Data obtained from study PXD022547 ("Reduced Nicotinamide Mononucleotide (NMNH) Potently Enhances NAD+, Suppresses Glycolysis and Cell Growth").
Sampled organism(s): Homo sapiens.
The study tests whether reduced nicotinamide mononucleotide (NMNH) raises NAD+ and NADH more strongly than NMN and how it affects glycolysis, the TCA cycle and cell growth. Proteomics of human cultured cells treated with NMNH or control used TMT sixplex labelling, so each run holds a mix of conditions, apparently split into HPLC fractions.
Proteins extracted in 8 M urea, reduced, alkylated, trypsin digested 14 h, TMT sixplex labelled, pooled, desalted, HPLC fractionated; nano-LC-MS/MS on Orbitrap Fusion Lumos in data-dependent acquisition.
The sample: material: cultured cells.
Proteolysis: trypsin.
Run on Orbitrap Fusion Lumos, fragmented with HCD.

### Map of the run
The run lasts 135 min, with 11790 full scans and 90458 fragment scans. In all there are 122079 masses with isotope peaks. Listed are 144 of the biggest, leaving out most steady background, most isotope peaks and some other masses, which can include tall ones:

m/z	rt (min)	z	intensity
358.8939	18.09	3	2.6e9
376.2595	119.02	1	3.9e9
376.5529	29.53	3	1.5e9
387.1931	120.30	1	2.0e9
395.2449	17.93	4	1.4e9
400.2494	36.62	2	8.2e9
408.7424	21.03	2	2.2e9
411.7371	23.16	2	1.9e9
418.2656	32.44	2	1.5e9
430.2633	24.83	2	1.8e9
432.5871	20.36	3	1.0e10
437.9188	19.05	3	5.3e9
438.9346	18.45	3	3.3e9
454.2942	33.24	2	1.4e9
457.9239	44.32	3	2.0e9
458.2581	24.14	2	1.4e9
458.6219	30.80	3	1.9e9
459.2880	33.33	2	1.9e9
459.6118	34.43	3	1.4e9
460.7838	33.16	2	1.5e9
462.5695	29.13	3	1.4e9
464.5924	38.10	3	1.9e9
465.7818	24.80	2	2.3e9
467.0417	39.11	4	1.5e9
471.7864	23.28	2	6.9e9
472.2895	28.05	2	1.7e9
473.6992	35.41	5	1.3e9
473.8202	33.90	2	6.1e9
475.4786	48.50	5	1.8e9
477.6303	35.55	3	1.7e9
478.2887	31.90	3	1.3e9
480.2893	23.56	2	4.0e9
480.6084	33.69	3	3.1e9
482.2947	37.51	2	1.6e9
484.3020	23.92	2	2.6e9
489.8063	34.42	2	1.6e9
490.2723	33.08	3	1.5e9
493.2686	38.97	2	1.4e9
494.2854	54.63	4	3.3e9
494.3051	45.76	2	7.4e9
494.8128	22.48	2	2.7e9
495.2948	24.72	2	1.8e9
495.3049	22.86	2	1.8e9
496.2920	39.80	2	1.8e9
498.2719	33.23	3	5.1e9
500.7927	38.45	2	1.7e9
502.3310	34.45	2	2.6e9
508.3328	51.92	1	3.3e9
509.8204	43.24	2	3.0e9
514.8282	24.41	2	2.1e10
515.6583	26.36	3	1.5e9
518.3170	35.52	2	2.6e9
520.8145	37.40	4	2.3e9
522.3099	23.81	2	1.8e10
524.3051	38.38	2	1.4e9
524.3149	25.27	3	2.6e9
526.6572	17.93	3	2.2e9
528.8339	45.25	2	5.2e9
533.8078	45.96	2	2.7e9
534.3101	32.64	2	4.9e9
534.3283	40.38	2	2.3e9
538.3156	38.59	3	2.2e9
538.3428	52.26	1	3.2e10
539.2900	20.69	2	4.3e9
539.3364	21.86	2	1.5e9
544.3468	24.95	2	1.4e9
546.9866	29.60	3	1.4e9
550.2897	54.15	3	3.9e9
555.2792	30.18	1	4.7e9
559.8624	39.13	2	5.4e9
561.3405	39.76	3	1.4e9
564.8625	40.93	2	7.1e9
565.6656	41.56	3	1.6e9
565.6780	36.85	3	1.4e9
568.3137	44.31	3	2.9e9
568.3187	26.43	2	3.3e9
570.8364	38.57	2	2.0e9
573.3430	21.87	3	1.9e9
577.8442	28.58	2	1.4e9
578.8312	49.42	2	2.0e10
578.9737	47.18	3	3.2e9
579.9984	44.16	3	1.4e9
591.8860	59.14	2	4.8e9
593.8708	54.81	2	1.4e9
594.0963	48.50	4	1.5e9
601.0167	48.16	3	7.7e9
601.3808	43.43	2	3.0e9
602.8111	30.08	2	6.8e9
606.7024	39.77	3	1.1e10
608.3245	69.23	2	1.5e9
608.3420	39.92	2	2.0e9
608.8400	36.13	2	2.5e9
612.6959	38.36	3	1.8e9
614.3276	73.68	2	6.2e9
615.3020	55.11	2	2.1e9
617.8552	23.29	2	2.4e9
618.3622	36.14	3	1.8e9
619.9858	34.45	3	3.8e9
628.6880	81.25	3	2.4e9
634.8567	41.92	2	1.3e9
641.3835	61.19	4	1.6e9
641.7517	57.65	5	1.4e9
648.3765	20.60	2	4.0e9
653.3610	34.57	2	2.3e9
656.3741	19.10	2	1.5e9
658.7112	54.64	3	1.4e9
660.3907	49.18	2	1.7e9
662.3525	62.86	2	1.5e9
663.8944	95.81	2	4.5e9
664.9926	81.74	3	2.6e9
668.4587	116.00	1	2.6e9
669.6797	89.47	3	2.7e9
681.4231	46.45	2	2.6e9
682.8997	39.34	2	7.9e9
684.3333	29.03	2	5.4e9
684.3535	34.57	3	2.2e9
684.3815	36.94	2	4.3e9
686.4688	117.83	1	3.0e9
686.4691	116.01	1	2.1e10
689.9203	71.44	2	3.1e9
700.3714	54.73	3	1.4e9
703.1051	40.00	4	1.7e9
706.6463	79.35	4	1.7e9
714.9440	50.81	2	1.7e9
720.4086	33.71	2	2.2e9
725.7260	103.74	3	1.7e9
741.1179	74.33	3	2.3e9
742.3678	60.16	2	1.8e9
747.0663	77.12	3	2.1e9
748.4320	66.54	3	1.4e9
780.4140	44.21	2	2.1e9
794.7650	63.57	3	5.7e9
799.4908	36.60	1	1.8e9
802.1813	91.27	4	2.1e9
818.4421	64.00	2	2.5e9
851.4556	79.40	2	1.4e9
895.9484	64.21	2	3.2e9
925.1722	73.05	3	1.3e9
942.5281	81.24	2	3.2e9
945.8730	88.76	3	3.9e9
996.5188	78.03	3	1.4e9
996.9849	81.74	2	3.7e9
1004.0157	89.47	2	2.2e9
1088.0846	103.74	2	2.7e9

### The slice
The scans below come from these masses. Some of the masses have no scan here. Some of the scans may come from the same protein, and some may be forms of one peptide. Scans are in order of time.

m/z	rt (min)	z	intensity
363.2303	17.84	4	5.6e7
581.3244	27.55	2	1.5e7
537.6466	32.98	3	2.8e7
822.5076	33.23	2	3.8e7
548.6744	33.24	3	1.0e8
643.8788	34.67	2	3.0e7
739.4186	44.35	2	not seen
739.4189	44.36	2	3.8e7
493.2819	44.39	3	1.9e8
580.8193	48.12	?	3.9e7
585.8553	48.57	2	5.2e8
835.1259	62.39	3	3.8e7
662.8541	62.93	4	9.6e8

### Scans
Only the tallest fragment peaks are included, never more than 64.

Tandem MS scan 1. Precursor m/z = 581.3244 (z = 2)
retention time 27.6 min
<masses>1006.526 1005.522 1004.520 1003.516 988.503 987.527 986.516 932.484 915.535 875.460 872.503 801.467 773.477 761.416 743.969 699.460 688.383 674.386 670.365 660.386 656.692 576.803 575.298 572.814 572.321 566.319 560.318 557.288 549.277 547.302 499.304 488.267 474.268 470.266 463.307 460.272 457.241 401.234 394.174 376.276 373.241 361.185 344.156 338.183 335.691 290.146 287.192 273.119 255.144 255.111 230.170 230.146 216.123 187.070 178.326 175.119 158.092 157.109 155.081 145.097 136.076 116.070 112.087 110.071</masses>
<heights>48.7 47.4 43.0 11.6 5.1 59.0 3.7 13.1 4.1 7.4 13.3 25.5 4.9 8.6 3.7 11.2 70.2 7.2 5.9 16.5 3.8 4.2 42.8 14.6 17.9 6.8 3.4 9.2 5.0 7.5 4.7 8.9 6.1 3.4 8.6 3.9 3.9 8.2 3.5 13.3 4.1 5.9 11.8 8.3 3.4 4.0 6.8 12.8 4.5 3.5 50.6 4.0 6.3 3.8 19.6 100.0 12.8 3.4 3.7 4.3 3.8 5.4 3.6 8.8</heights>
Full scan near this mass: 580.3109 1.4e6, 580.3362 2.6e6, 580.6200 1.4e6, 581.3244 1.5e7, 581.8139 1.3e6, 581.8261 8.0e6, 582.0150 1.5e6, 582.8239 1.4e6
Best match: (+229.16)-GNSSIIADR
Conf.: firm, 99%
Alternative assignments: none close
Fragment matches: 175.119 is y1, 688.383 is b5, 987.527 is b8, 230.170 is tag ion, 575.298 is b4, 801.467 is b6, 572.321 is precursor-H2O(2+), 660.386 is a5, 572.814 is precursor-NH3(2+), 872.503 is b7, 273.119 is y2-NH3, 158.092 is y1-NH3, 344.156 is y3-NH3, 557.288 is b4-H2O, 488.267 is b3, 761.416 is y7, 401.234 is b2, 547.302 is a4, 875.460 is y8, 674.386 is y6, 287.192 is b1, 474.268 is y4, 361.185 is y3, 773.477 is a6, 373.241 is a2, 290.146 is y2, 460.272 is a3, 457.241 is y4-NH3, 187.070 is internal AD, 112.087 is imm(R-NH3), 157.109 is y1-H2O

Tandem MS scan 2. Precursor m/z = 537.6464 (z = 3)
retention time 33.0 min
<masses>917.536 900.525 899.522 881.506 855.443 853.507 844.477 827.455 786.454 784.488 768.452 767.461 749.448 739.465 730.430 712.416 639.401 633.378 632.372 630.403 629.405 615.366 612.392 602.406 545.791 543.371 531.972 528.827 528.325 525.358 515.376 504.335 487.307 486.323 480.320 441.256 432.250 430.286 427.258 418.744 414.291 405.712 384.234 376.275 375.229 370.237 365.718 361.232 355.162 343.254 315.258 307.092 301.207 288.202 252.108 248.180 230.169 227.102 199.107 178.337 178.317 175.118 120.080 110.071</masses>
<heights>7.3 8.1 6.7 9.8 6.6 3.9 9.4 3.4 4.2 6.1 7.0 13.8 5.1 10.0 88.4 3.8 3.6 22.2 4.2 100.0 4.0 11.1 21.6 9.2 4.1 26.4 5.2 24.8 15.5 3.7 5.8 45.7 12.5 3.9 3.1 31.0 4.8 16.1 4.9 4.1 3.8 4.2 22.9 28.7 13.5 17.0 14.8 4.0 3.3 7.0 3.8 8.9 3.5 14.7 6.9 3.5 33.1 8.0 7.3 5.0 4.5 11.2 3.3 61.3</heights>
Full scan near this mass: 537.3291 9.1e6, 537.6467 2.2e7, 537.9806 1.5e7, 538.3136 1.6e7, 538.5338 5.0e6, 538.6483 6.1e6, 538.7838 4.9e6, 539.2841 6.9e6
Best match: (+229.16)-LSLSHNPEQK(+229.16)
Conf.: firm, 99%
Alternative assignments: none close
Fragment matches: 630.403 is b4, 730.430 is y4, 110.071 is imm(H), 504.335 is y2, 230.169 is tag ion, 441.256 is b6(2+), 376.275 is y1, 543.371 is b3, 384.234 is b5(2+), 633.378 is y3, 612.392 is b4-H2O, 430.286 is b2, 365.718 is y4(2+), 767.461 is b5, 375.229 is b5-H2O(2+), 487.307 is y2-NH3, 615.366 is y3-H2O, 739.465 is a5, 881.506 is b6, 844.477 is y5, 602.406 is a4, 227.102 is internal PE, 199.107 is internal PE-CO, 343.254 is b1, 252.108 is internal HN, 515.376 is a3, 531.972 is precursor-NH3(3+), 749.448 is b5-H2O, 432.250 is b6-H2O(2+), 545.791 is b8-NH3(2+), 486.323 is y2-H2O, 853.507 is a6, 315.258 is a1, 712.416 is y4-H2O, 525.358 is b3-H2O, 355.162 is internal PEQ

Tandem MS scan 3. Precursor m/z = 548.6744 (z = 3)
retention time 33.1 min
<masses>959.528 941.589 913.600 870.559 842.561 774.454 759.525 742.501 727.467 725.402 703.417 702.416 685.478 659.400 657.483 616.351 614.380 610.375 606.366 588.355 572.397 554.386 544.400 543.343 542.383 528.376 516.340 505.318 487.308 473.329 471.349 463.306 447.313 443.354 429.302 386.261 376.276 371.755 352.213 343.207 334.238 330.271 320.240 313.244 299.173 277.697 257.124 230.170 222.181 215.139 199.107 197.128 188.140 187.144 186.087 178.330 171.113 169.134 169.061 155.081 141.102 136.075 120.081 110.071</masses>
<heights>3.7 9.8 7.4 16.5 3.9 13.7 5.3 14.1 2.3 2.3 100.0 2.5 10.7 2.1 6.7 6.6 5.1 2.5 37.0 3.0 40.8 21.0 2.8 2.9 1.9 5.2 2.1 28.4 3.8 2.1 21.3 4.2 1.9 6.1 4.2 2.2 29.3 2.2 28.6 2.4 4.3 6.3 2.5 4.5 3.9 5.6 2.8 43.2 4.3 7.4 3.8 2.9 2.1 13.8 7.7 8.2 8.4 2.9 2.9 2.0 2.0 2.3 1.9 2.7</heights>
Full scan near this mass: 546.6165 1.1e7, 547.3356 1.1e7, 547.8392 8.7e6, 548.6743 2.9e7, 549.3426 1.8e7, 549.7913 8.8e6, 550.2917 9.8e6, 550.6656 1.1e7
Best match: K(+229.16)ITIGQAPTEK(+229.16)
Conf.: firm, 98%
Alternative assignments: none close
Fragment matches: 703.417 is y4, 230.170 is tag ion, 572.397 is b3, 606.366 is y3, 376.276 is y1, 352.213 is y4(2+), 505.318 is y2, 471.349 is b2, 554.386 is b3-H2O, 870.559 is b6, 742.501 is b5, 187.144 is internal IT-CO, 774.454 is y5, 685.478 is b4, 941.589 is b7, 171.113 is internal IG, 186.087 is internal GQ, 215.139 is internal IT, 913.600 is a7, 657.483 is a4, 330.271 is a1, 443.354 is a2, 277.697 is b3-H2O(2+), 334.238 is b4-H2O(2+), 299.173 is internal IGQ, 842.561 is a6, 199.107 is internal PT, 487.308 is y2-H2O, 959.528 is y7, 588.355 is y3-H2O, 197.128 is internal IT-H2O, 544.400 is a3, 257.124 is internal GQA, 343.207 is y4-H2O(2+), 371.755 is b5(2+)

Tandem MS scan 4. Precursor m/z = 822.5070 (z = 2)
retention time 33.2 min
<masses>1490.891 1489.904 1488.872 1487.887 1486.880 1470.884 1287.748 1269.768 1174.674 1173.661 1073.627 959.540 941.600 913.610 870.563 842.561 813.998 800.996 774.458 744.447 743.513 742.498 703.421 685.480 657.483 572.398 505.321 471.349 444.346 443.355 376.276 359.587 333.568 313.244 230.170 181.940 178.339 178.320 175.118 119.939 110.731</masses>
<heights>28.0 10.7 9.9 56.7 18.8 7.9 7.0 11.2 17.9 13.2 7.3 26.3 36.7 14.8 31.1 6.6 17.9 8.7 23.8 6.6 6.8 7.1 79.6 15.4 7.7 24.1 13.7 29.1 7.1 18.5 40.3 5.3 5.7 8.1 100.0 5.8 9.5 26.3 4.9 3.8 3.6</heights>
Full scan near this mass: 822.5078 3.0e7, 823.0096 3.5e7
Same neutral mass as scan 3, in a different charge state and at about the same time. Shared peaks include that scan's b5, b6, b7, y1, y2, y4, y5 and y7.
Best match: K(+229.16)ITIGQAPTEK(+229.16)
Conf.: good, 95%
Alternative assignments: none close
Fragment matches: 230.170 is tag ion, 703.421 is y4, 376.276 is y1, 941.600 is b7, 870.563 is b6, 471.349 is b2, 959.540 is y7, 572.398 is b3, 774.458 is y5, 443.355 is a2, 813.998 is precursor-NH3(2+), 1174.674 is y9+i, 685.480 is b4, 913.610 is a7, 505.321 is y2, 1173.661 is y9, 657.483 is a4, 742.498 is b5

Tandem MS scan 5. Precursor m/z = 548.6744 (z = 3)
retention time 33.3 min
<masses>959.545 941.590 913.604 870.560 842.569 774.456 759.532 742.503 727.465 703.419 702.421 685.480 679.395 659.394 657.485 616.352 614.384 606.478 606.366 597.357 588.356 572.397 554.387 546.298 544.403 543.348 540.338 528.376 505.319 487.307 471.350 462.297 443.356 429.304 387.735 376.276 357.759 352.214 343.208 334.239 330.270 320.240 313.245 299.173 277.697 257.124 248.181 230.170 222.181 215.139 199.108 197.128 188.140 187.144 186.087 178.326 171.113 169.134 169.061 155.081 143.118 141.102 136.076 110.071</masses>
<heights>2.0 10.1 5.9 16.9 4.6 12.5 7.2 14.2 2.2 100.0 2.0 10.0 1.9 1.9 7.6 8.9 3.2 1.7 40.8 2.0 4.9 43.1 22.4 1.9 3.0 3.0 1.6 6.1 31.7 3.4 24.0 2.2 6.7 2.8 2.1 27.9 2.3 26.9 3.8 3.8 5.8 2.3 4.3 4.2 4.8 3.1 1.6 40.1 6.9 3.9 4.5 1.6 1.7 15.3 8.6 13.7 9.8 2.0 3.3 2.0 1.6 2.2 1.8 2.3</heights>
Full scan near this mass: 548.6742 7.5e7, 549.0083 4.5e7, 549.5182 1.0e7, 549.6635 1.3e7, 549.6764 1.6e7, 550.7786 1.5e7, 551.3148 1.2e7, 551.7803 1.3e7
Same precursor as scan 3 and at about the same time. Recurring here: that scan's b6, y1, y2, y3, y4, y4(2+), y5 and y7.
Best match: K(+229.16)ITIGQAPTEK(+229.16)
Conf.: firm, 99%
Alternative assignments: none close
Fragment matches: 703.419 is y4, 572.397 is b3, 606.366 is y3, 230.170 is tag ion, 505.319 is y2, 376.276 is y1, 352.214 is y4(2+), 471.350 is b2, 554.387 is b3-H2O, 870.560 is b6, 187.144 is internal IT-CO, 742.503 is b5, 774.456 is y5, 685.480 is b4, 171.113 is internal IG, 186.087 is internal GQ, 657.485 is a4, 443.356 is a2, 330.270 is a1, 588.356 is y3-H2O, 277.697 is b3-H2O(2+), 842.569 is a6, 199.108 is internal PT, 299.173 is internal IGQ, 215.139 is internal IT, 334.239 is b4-H2O(2+), 343.208 is y4-H2O(2+), 487.307 is y2-H2O, 257.124 is internal GQA, 544.403 is a3, 462.297 is b7-H2O(2+), 387.735 is y5(2+), 959.545 is y7, 143.118 is internal IG-CO, 197.128 is internal IT-H2O

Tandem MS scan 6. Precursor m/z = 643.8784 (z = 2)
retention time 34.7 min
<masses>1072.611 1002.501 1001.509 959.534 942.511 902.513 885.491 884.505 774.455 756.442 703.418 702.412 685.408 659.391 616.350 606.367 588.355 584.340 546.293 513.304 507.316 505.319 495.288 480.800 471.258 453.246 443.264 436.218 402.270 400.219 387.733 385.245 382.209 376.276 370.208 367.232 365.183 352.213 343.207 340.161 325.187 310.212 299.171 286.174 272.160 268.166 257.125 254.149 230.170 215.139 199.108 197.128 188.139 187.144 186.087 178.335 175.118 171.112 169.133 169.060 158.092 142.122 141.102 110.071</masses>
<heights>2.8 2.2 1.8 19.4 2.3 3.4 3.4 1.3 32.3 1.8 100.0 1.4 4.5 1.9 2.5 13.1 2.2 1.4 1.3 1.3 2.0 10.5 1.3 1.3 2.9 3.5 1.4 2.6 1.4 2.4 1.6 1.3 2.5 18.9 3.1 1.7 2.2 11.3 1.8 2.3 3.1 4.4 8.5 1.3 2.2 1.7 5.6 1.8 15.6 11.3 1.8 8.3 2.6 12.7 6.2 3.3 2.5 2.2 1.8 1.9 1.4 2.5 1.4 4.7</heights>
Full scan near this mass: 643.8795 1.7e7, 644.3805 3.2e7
Compared with scan 4, the neutral mass is about 357.26 Da lighter. The peaks in common include scan 4's y1, y2, y4, y5 and y7. Moved by the same mass: scan 4's b3 to 215.139 (b2 here), b5 to 385.245 (b4 here), b6 to 513.304 (b5 here), b7 to 584.340 (b6 here).
Best match: ITIGQAPTEK(+229.16)
Conf.: firm, 99%
Alternative assignments: none close
Fragment matches: 703.418 is y4, 774.455 is y5, 959.534 is y7, 376.276 is y1, 230.170 is tag ion, 606.367 is y3, 187.144 is a2, 215.139 is b2, 505.319 is y2, 299.171 is internal IGQ, 197.128 is b2-H2O, 186.087 is internal GQ, 257.125 is internal GQA, 685.408 is y4-H2O, 310.212 is b3-H2O, 885.491 is y6-NH3, 902.513 is y6, 370.208 is internal IGQA, 1072.611 is y8, 400.219 is internal TIGQ, 942.511 is y7-NH3, 272.160 is internal TIG, 588.355 is y3-H2O, 171.112 is internal IG, 254.149 is internal TIG-H2O, 199.108 is internal PT, 756.442 is y5-H2O, 367.232 is b4-H2O, 387.733 is y5(2+), 584.340 is b6, 158.092 is internal GQ-CO, 385.245 is b4, 884.505 is y6-H2O, 495.288 is b5-H2O, 513.304 is b5

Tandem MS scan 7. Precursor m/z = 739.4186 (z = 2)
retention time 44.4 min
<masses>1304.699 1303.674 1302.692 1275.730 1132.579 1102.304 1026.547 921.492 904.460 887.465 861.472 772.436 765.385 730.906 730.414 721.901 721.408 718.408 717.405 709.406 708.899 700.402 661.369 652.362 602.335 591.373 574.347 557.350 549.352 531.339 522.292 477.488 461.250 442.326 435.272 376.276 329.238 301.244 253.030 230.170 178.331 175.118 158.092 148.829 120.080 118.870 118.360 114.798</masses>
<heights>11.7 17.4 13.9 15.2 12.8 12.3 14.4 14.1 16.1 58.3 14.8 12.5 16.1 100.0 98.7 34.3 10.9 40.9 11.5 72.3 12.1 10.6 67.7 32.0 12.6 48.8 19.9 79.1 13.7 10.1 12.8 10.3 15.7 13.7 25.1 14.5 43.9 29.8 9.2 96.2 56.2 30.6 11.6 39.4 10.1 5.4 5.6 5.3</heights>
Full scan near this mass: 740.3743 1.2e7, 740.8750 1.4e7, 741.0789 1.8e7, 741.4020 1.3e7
Best match: (+229.16)-VLDTNDRFLR
Conf.: firm, 99%
Alternative assignments: none close
Fragment matches: 730.906 is precursor-NH3(2+), 730.414 is precursor-H2O(2+), 230.170 is tag ion, 557.350 is b3, 887.465 is b6, 591.373 is y4, 329.238 is b1, 652.362 is b9(2+), 175.118 is y1, 301.244 is a1, 435.272 is y3, 574.347 is y4-NH3, 904.460 is y7-NH3, 461.250 is y7(2+), 1026.547 is b7-NH3, 921.492 is y7, 442.326 is b2, 1132.579 is y9-NH3, 522.292 is b7(2+), 772.436 is b5, 158.092 is y1-NH3, 120.080 is imm(F)

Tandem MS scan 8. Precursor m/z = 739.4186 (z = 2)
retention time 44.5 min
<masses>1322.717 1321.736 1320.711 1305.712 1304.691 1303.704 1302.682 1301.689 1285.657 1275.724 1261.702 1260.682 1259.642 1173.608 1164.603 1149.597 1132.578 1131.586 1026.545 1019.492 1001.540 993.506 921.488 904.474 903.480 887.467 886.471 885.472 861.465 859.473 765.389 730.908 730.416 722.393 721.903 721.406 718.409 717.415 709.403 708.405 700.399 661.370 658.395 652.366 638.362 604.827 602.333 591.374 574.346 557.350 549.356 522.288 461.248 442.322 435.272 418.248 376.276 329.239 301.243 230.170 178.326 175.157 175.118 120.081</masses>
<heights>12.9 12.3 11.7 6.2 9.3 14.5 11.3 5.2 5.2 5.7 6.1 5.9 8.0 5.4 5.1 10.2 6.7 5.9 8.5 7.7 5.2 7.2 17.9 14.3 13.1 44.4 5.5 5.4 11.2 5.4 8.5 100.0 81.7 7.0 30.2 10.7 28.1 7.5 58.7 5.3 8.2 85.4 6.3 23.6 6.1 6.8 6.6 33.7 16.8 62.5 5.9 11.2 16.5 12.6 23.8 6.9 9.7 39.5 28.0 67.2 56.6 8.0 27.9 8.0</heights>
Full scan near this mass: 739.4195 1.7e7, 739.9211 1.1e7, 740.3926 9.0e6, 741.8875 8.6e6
Same precursor as scan 7 and at about the same time. Shared peaks include scan 7's b6, b7(2+), b9(2+), y1, y3, y4, y7 and y7(2+).
Best match: (+229.16)-VLDTNDRFLR
Conf.: firm, 99%
Alternative assignments: none close
Fragment matches: 730.908 is precursor-NH3(2+), 730.416 is precursor-H2O(2+), 230.170 is tag ion, 557.350 is b3, 887.467 is b6, 329.239 is b1, 591.374 is y4, 301.243 is a1, 175.118 is y1, 435.272 is y3, 652.366 is b9(2+), 921.488 is y7, 574.346 is y4-NH3, 461.248 is y7(2+), 1303.704 is b9, 904.474 is y7-NH3, 903.480 is y7-H2O, 442.322 is b2, 522.288 is b7(2+), 1149.597 is y9, 1026.545 is b7-NH3, 120.081 is imm(F), 1019.492 is y8-NH3, 418.248 is y3-NH3, 1132.578 is y9-NH3, 658.395 is b4, 1131.586 is y9-H2O, 1275.724 is a9, 1173.608 is b8-NH3, 859.473 is a6

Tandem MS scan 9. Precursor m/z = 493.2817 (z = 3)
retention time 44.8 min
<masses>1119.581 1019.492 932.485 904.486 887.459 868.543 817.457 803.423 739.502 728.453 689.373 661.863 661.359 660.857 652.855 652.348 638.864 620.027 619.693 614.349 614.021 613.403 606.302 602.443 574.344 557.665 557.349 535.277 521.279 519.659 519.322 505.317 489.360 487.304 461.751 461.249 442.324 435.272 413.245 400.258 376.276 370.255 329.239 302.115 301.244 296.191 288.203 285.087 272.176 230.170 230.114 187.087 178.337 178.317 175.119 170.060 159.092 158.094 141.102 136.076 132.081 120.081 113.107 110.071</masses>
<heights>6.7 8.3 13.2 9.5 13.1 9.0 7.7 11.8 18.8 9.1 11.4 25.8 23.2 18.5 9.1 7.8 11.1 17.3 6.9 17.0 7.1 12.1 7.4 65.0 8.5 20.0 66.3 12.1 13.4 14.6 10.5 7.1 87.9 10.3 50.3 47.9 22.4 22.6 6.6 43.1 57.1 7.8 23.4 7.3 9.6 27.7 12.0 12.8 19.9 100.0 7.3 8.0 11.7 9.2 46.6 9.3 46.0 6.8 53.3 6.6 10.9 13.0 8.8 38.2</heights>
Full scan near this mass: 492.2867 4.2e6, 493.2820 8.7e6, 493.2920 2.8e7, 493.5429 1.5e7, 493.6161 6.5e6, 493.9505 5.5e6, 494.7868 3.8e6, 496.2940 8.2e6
The same neutral mass as scan 7, at another charge and at about the same time. Shared peaks include that scan's b1, b2, b3, y1, y3 and y7(2+).
Best match: (+229.16)-VLDTNDRFLR
Conf.: firm, 99%
Alternative assignments: none close
Fragment matches: 230.170 is tag ion, 557.349 is b3, 461.751 is y7(2+)+i, 461.249 is y7(2+), 175.119 is y1, 296.191 is y4(2+), 329.239 is b1, 435.272 is y3, 442.324 is b2, 120.081 is imm(F), 288.203 is y2, 803.423 is y6-NH3, 689.373 is y5-NH3, 301.244 is a1, 574.344 is y4-NH3, 1019.492 is y8-NH3, 158.094 is y1-NH3

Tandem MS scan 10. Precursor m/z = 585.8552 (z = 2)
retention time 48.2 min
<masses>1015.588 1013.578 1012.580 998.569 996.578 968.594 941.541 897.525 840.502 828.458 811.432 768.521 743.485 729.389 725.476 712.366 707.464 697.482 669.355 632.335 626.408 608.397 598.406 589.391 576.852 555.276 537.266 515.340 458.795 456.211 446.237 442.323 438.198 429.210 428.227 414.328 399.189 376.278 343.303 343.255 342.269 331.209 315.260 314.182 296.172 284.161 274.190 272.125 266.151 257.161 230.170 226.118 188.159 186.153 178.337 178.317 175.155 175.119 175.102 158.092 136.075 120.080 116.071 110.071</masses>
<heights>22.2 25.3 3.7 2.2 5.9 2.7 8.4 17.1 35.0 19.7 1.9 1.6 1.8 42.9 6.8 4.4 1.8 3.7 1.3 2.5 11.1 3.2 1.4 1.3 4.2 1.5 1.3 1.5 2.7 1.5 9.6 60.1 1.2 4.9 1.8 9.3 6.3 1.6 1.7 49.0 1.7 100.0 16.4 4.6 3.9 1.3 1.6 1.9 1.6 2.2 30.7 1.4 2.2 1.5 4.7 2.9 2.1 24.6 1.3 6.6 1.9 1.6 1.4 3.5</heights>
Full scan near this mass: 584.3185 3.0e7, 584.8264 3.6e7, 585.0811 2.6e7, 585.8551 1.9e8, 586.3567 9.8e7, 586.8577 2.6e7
Best match: (+229.16)-LVPSVN(+0.98)GVR
Conf.: firm, 99%
Alternative assignments: none close
Fragment matches: 331.209 is y3, 442.323 is b2, 343.255 is b1, 729.389 is y7, 840.502 is b6, 230.170 is tag ion, 175.119 is y1, 828.458 is y8, 897.525 is b7, 315.260 is a1, 626.408 is b4, 446.237 is y4, 414.328 is a2, 725.476 is b5, 158.092 is y1-NH3, 399.189 is internal PSVN(+0.98), 429.210 is y4-NH3, 314.182 is y3-NH3, 712.366 is y7-NH3, 576.852 is precursor-H2O(2+), 697.482 is a5, 608.397 is b4-H2O, 632.335 is y6, 257.161 is y2-NH3, 272.125 is internal VN(+0.98)G, 811.432 is y8-NH3, 707.464 is b5-H2O, 428.227 is y4-H2O, 274.190 is y2, 266.151 is internal VPS-H2O, 456.211 is internal PSVN(+0.98)G, 555.276 is internal PSVN(+0.98)GV, 284.161 is internal VPS

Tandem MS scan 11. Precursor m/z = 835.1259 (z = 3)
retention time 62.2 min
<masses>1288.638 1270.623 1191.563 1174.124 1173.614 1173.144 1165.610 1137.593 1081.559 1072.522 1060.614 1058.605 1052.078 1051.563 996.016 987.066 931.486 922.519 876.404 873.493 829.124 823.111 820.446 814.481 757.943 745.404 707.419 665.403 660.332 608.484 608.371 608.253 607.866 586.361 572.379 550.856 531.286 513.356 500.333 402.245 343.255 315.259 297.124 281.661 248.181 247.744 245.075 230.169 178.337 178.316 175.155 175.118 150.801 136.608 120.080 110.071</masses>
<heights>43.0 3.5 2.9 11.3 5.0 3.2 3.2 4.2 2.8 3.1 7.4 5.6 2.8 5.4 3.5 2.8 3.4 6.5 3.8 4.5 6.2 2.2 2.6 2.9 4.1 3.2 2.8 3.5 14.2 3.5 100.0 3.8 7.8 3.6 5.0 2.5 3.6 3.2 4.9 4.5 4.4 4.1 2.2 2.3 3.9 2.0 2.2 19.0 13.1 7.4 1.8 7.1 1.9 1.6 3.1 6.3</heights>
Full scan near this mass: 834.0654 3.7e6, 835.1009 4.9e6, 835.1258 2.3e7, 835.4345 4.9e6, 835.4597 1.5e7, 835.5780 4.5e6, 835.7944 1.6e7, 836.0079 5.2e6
Best match: (+229.16)-LGIEK(+229.16)TDPTTLTDEEINR
Conf.: firm, 99%
Alternative assignments: none close
Fragment matches: 608.371 is b7(2+), 1288.638 is y11, 230.169 is tag ion, 660.332 is y5, 175.118 is y1, 922.519 is b13(2+), 829.124 is precursor-H2O(3+), 1051.563 is b15(2+), 500.333 is b5(2+), 402.245 is y3, 343.255 is b1, 315.259 is a1, 757.943 is b10(2+), 876.404 is y7, 531.286 is y4, 1270.623 is y11-H2O, 996.016 is y15(2+), 931.486 is y14(2+), 513.356 is b3, 1072.522 is y9-H2O, 1191.563 is y10, 814.481 is b11(2+), 707.419 is b9(2+), 550.856 is b6(2+), 245.075 is internal DE

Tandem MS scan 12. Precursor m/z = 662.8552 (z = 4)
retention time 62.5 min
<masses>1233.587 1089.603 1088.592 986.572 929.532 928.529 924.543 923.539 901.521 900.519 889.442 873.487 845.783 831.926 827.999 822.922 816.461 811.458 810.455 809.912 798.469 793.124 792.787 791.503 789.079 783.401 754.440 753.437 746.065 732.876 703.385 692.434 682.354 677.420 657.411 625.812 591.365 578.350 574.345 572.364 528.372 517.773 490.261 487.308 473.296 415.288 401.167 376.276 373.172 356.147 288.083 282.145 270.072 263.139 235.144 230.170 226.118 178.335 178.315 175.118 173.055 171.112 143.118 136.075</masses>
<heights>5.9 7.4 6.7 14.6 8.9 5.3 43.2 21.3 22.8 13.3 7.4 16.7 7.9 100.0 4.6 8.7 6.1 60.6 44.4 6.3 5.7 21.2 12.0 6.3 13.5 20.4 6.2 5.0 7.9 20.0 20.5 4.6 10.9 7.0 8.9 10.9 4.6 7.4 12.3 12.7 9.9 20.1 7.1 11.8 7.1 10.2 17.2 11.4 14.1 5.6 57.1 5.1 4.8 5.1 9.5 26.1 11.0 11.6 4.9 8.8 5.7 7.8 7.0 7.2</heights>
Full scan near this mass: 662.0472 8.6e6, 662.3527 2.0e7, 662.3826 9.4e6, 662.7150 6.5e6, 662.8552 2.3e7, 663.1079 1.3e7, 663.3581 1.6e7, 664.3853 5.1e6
Best match: LGIEK(+229.16)TDPTTLTDEEINRFAR
Conf.: firm, 99%
Alternative assignments: none close
Fragment matches: 831.926 is y14(2+), 230.170 is tag ion, 703.385 is internal EK(+229.16)TD, 783.401 is y13(2+), 517.773 is y8(2+), 732.876 is y12(2+), 986.572 is b7, 789.079 is y18(3+), 682.354 is y11(2+), 625.812 is y10(2+), 657.411 is internal GIEK(+229.16), 175.118 is y1, 822.922 is y14-H2O(2+), 746.065 is y17(3+), 845.783 is y20(3+), 171.112 is b2, 889.442 is y15(2+), 143.118 is a2, 1233.587 is y10-NH3

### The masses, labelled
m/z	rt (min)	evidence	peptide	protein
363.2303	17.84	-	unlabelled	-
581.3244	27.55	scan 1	(+229.16)-GNSSIIADR	MTHFD1
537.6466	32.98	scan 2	(+229.16)-LSLSHNPEQK(+229.16)	MTHFD1
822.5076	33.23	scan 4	K(+229.16)ITIGQAPTEK(+229.16)	MTHFD1
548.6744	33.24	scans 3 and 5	K(+229.16)ITIGQAPTEK(+229.16)	MTHFD1
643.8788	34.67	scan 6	ITIGQAPTEK(+229.16)	MTHFD1
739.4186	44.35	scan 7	(+229.16)-VLDTNDRFLR	MTHFD1 (or a close relative)
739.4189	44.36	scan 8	(+229.16)-VLDTNDRFLR	MTHFD1 (or a close relative)
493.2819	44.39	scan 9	(+229.16)-VLDTNDRFLR	MTHFD1 (or a close relative)
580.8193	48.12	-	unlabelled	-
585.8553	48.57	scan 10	(+229.16)-LVPSVN(+0.98)GVR	MTHFD1
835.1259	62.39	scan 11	(+229.16)-LGIEK(+229.16)TDPTTLTDEEINR	MTHFD1
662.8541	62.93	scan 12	LGIEK(+229.16)TDPTTLTDEEINRFAR	MTHFD1

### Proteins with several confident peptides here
- Scans 1, 2, 3, 4, 5, 6, 7, 8, 9, 10, 11 and 12: 8 peptides of C-1-tetrahydrofolate synthase, cytoplasmic (MTHFD1, P11586). These scans cover residues 479-487, 500-520, 533-553, 645-653 and 869-878 of its 935 residues. 1 of the peptides could also come from a close relative.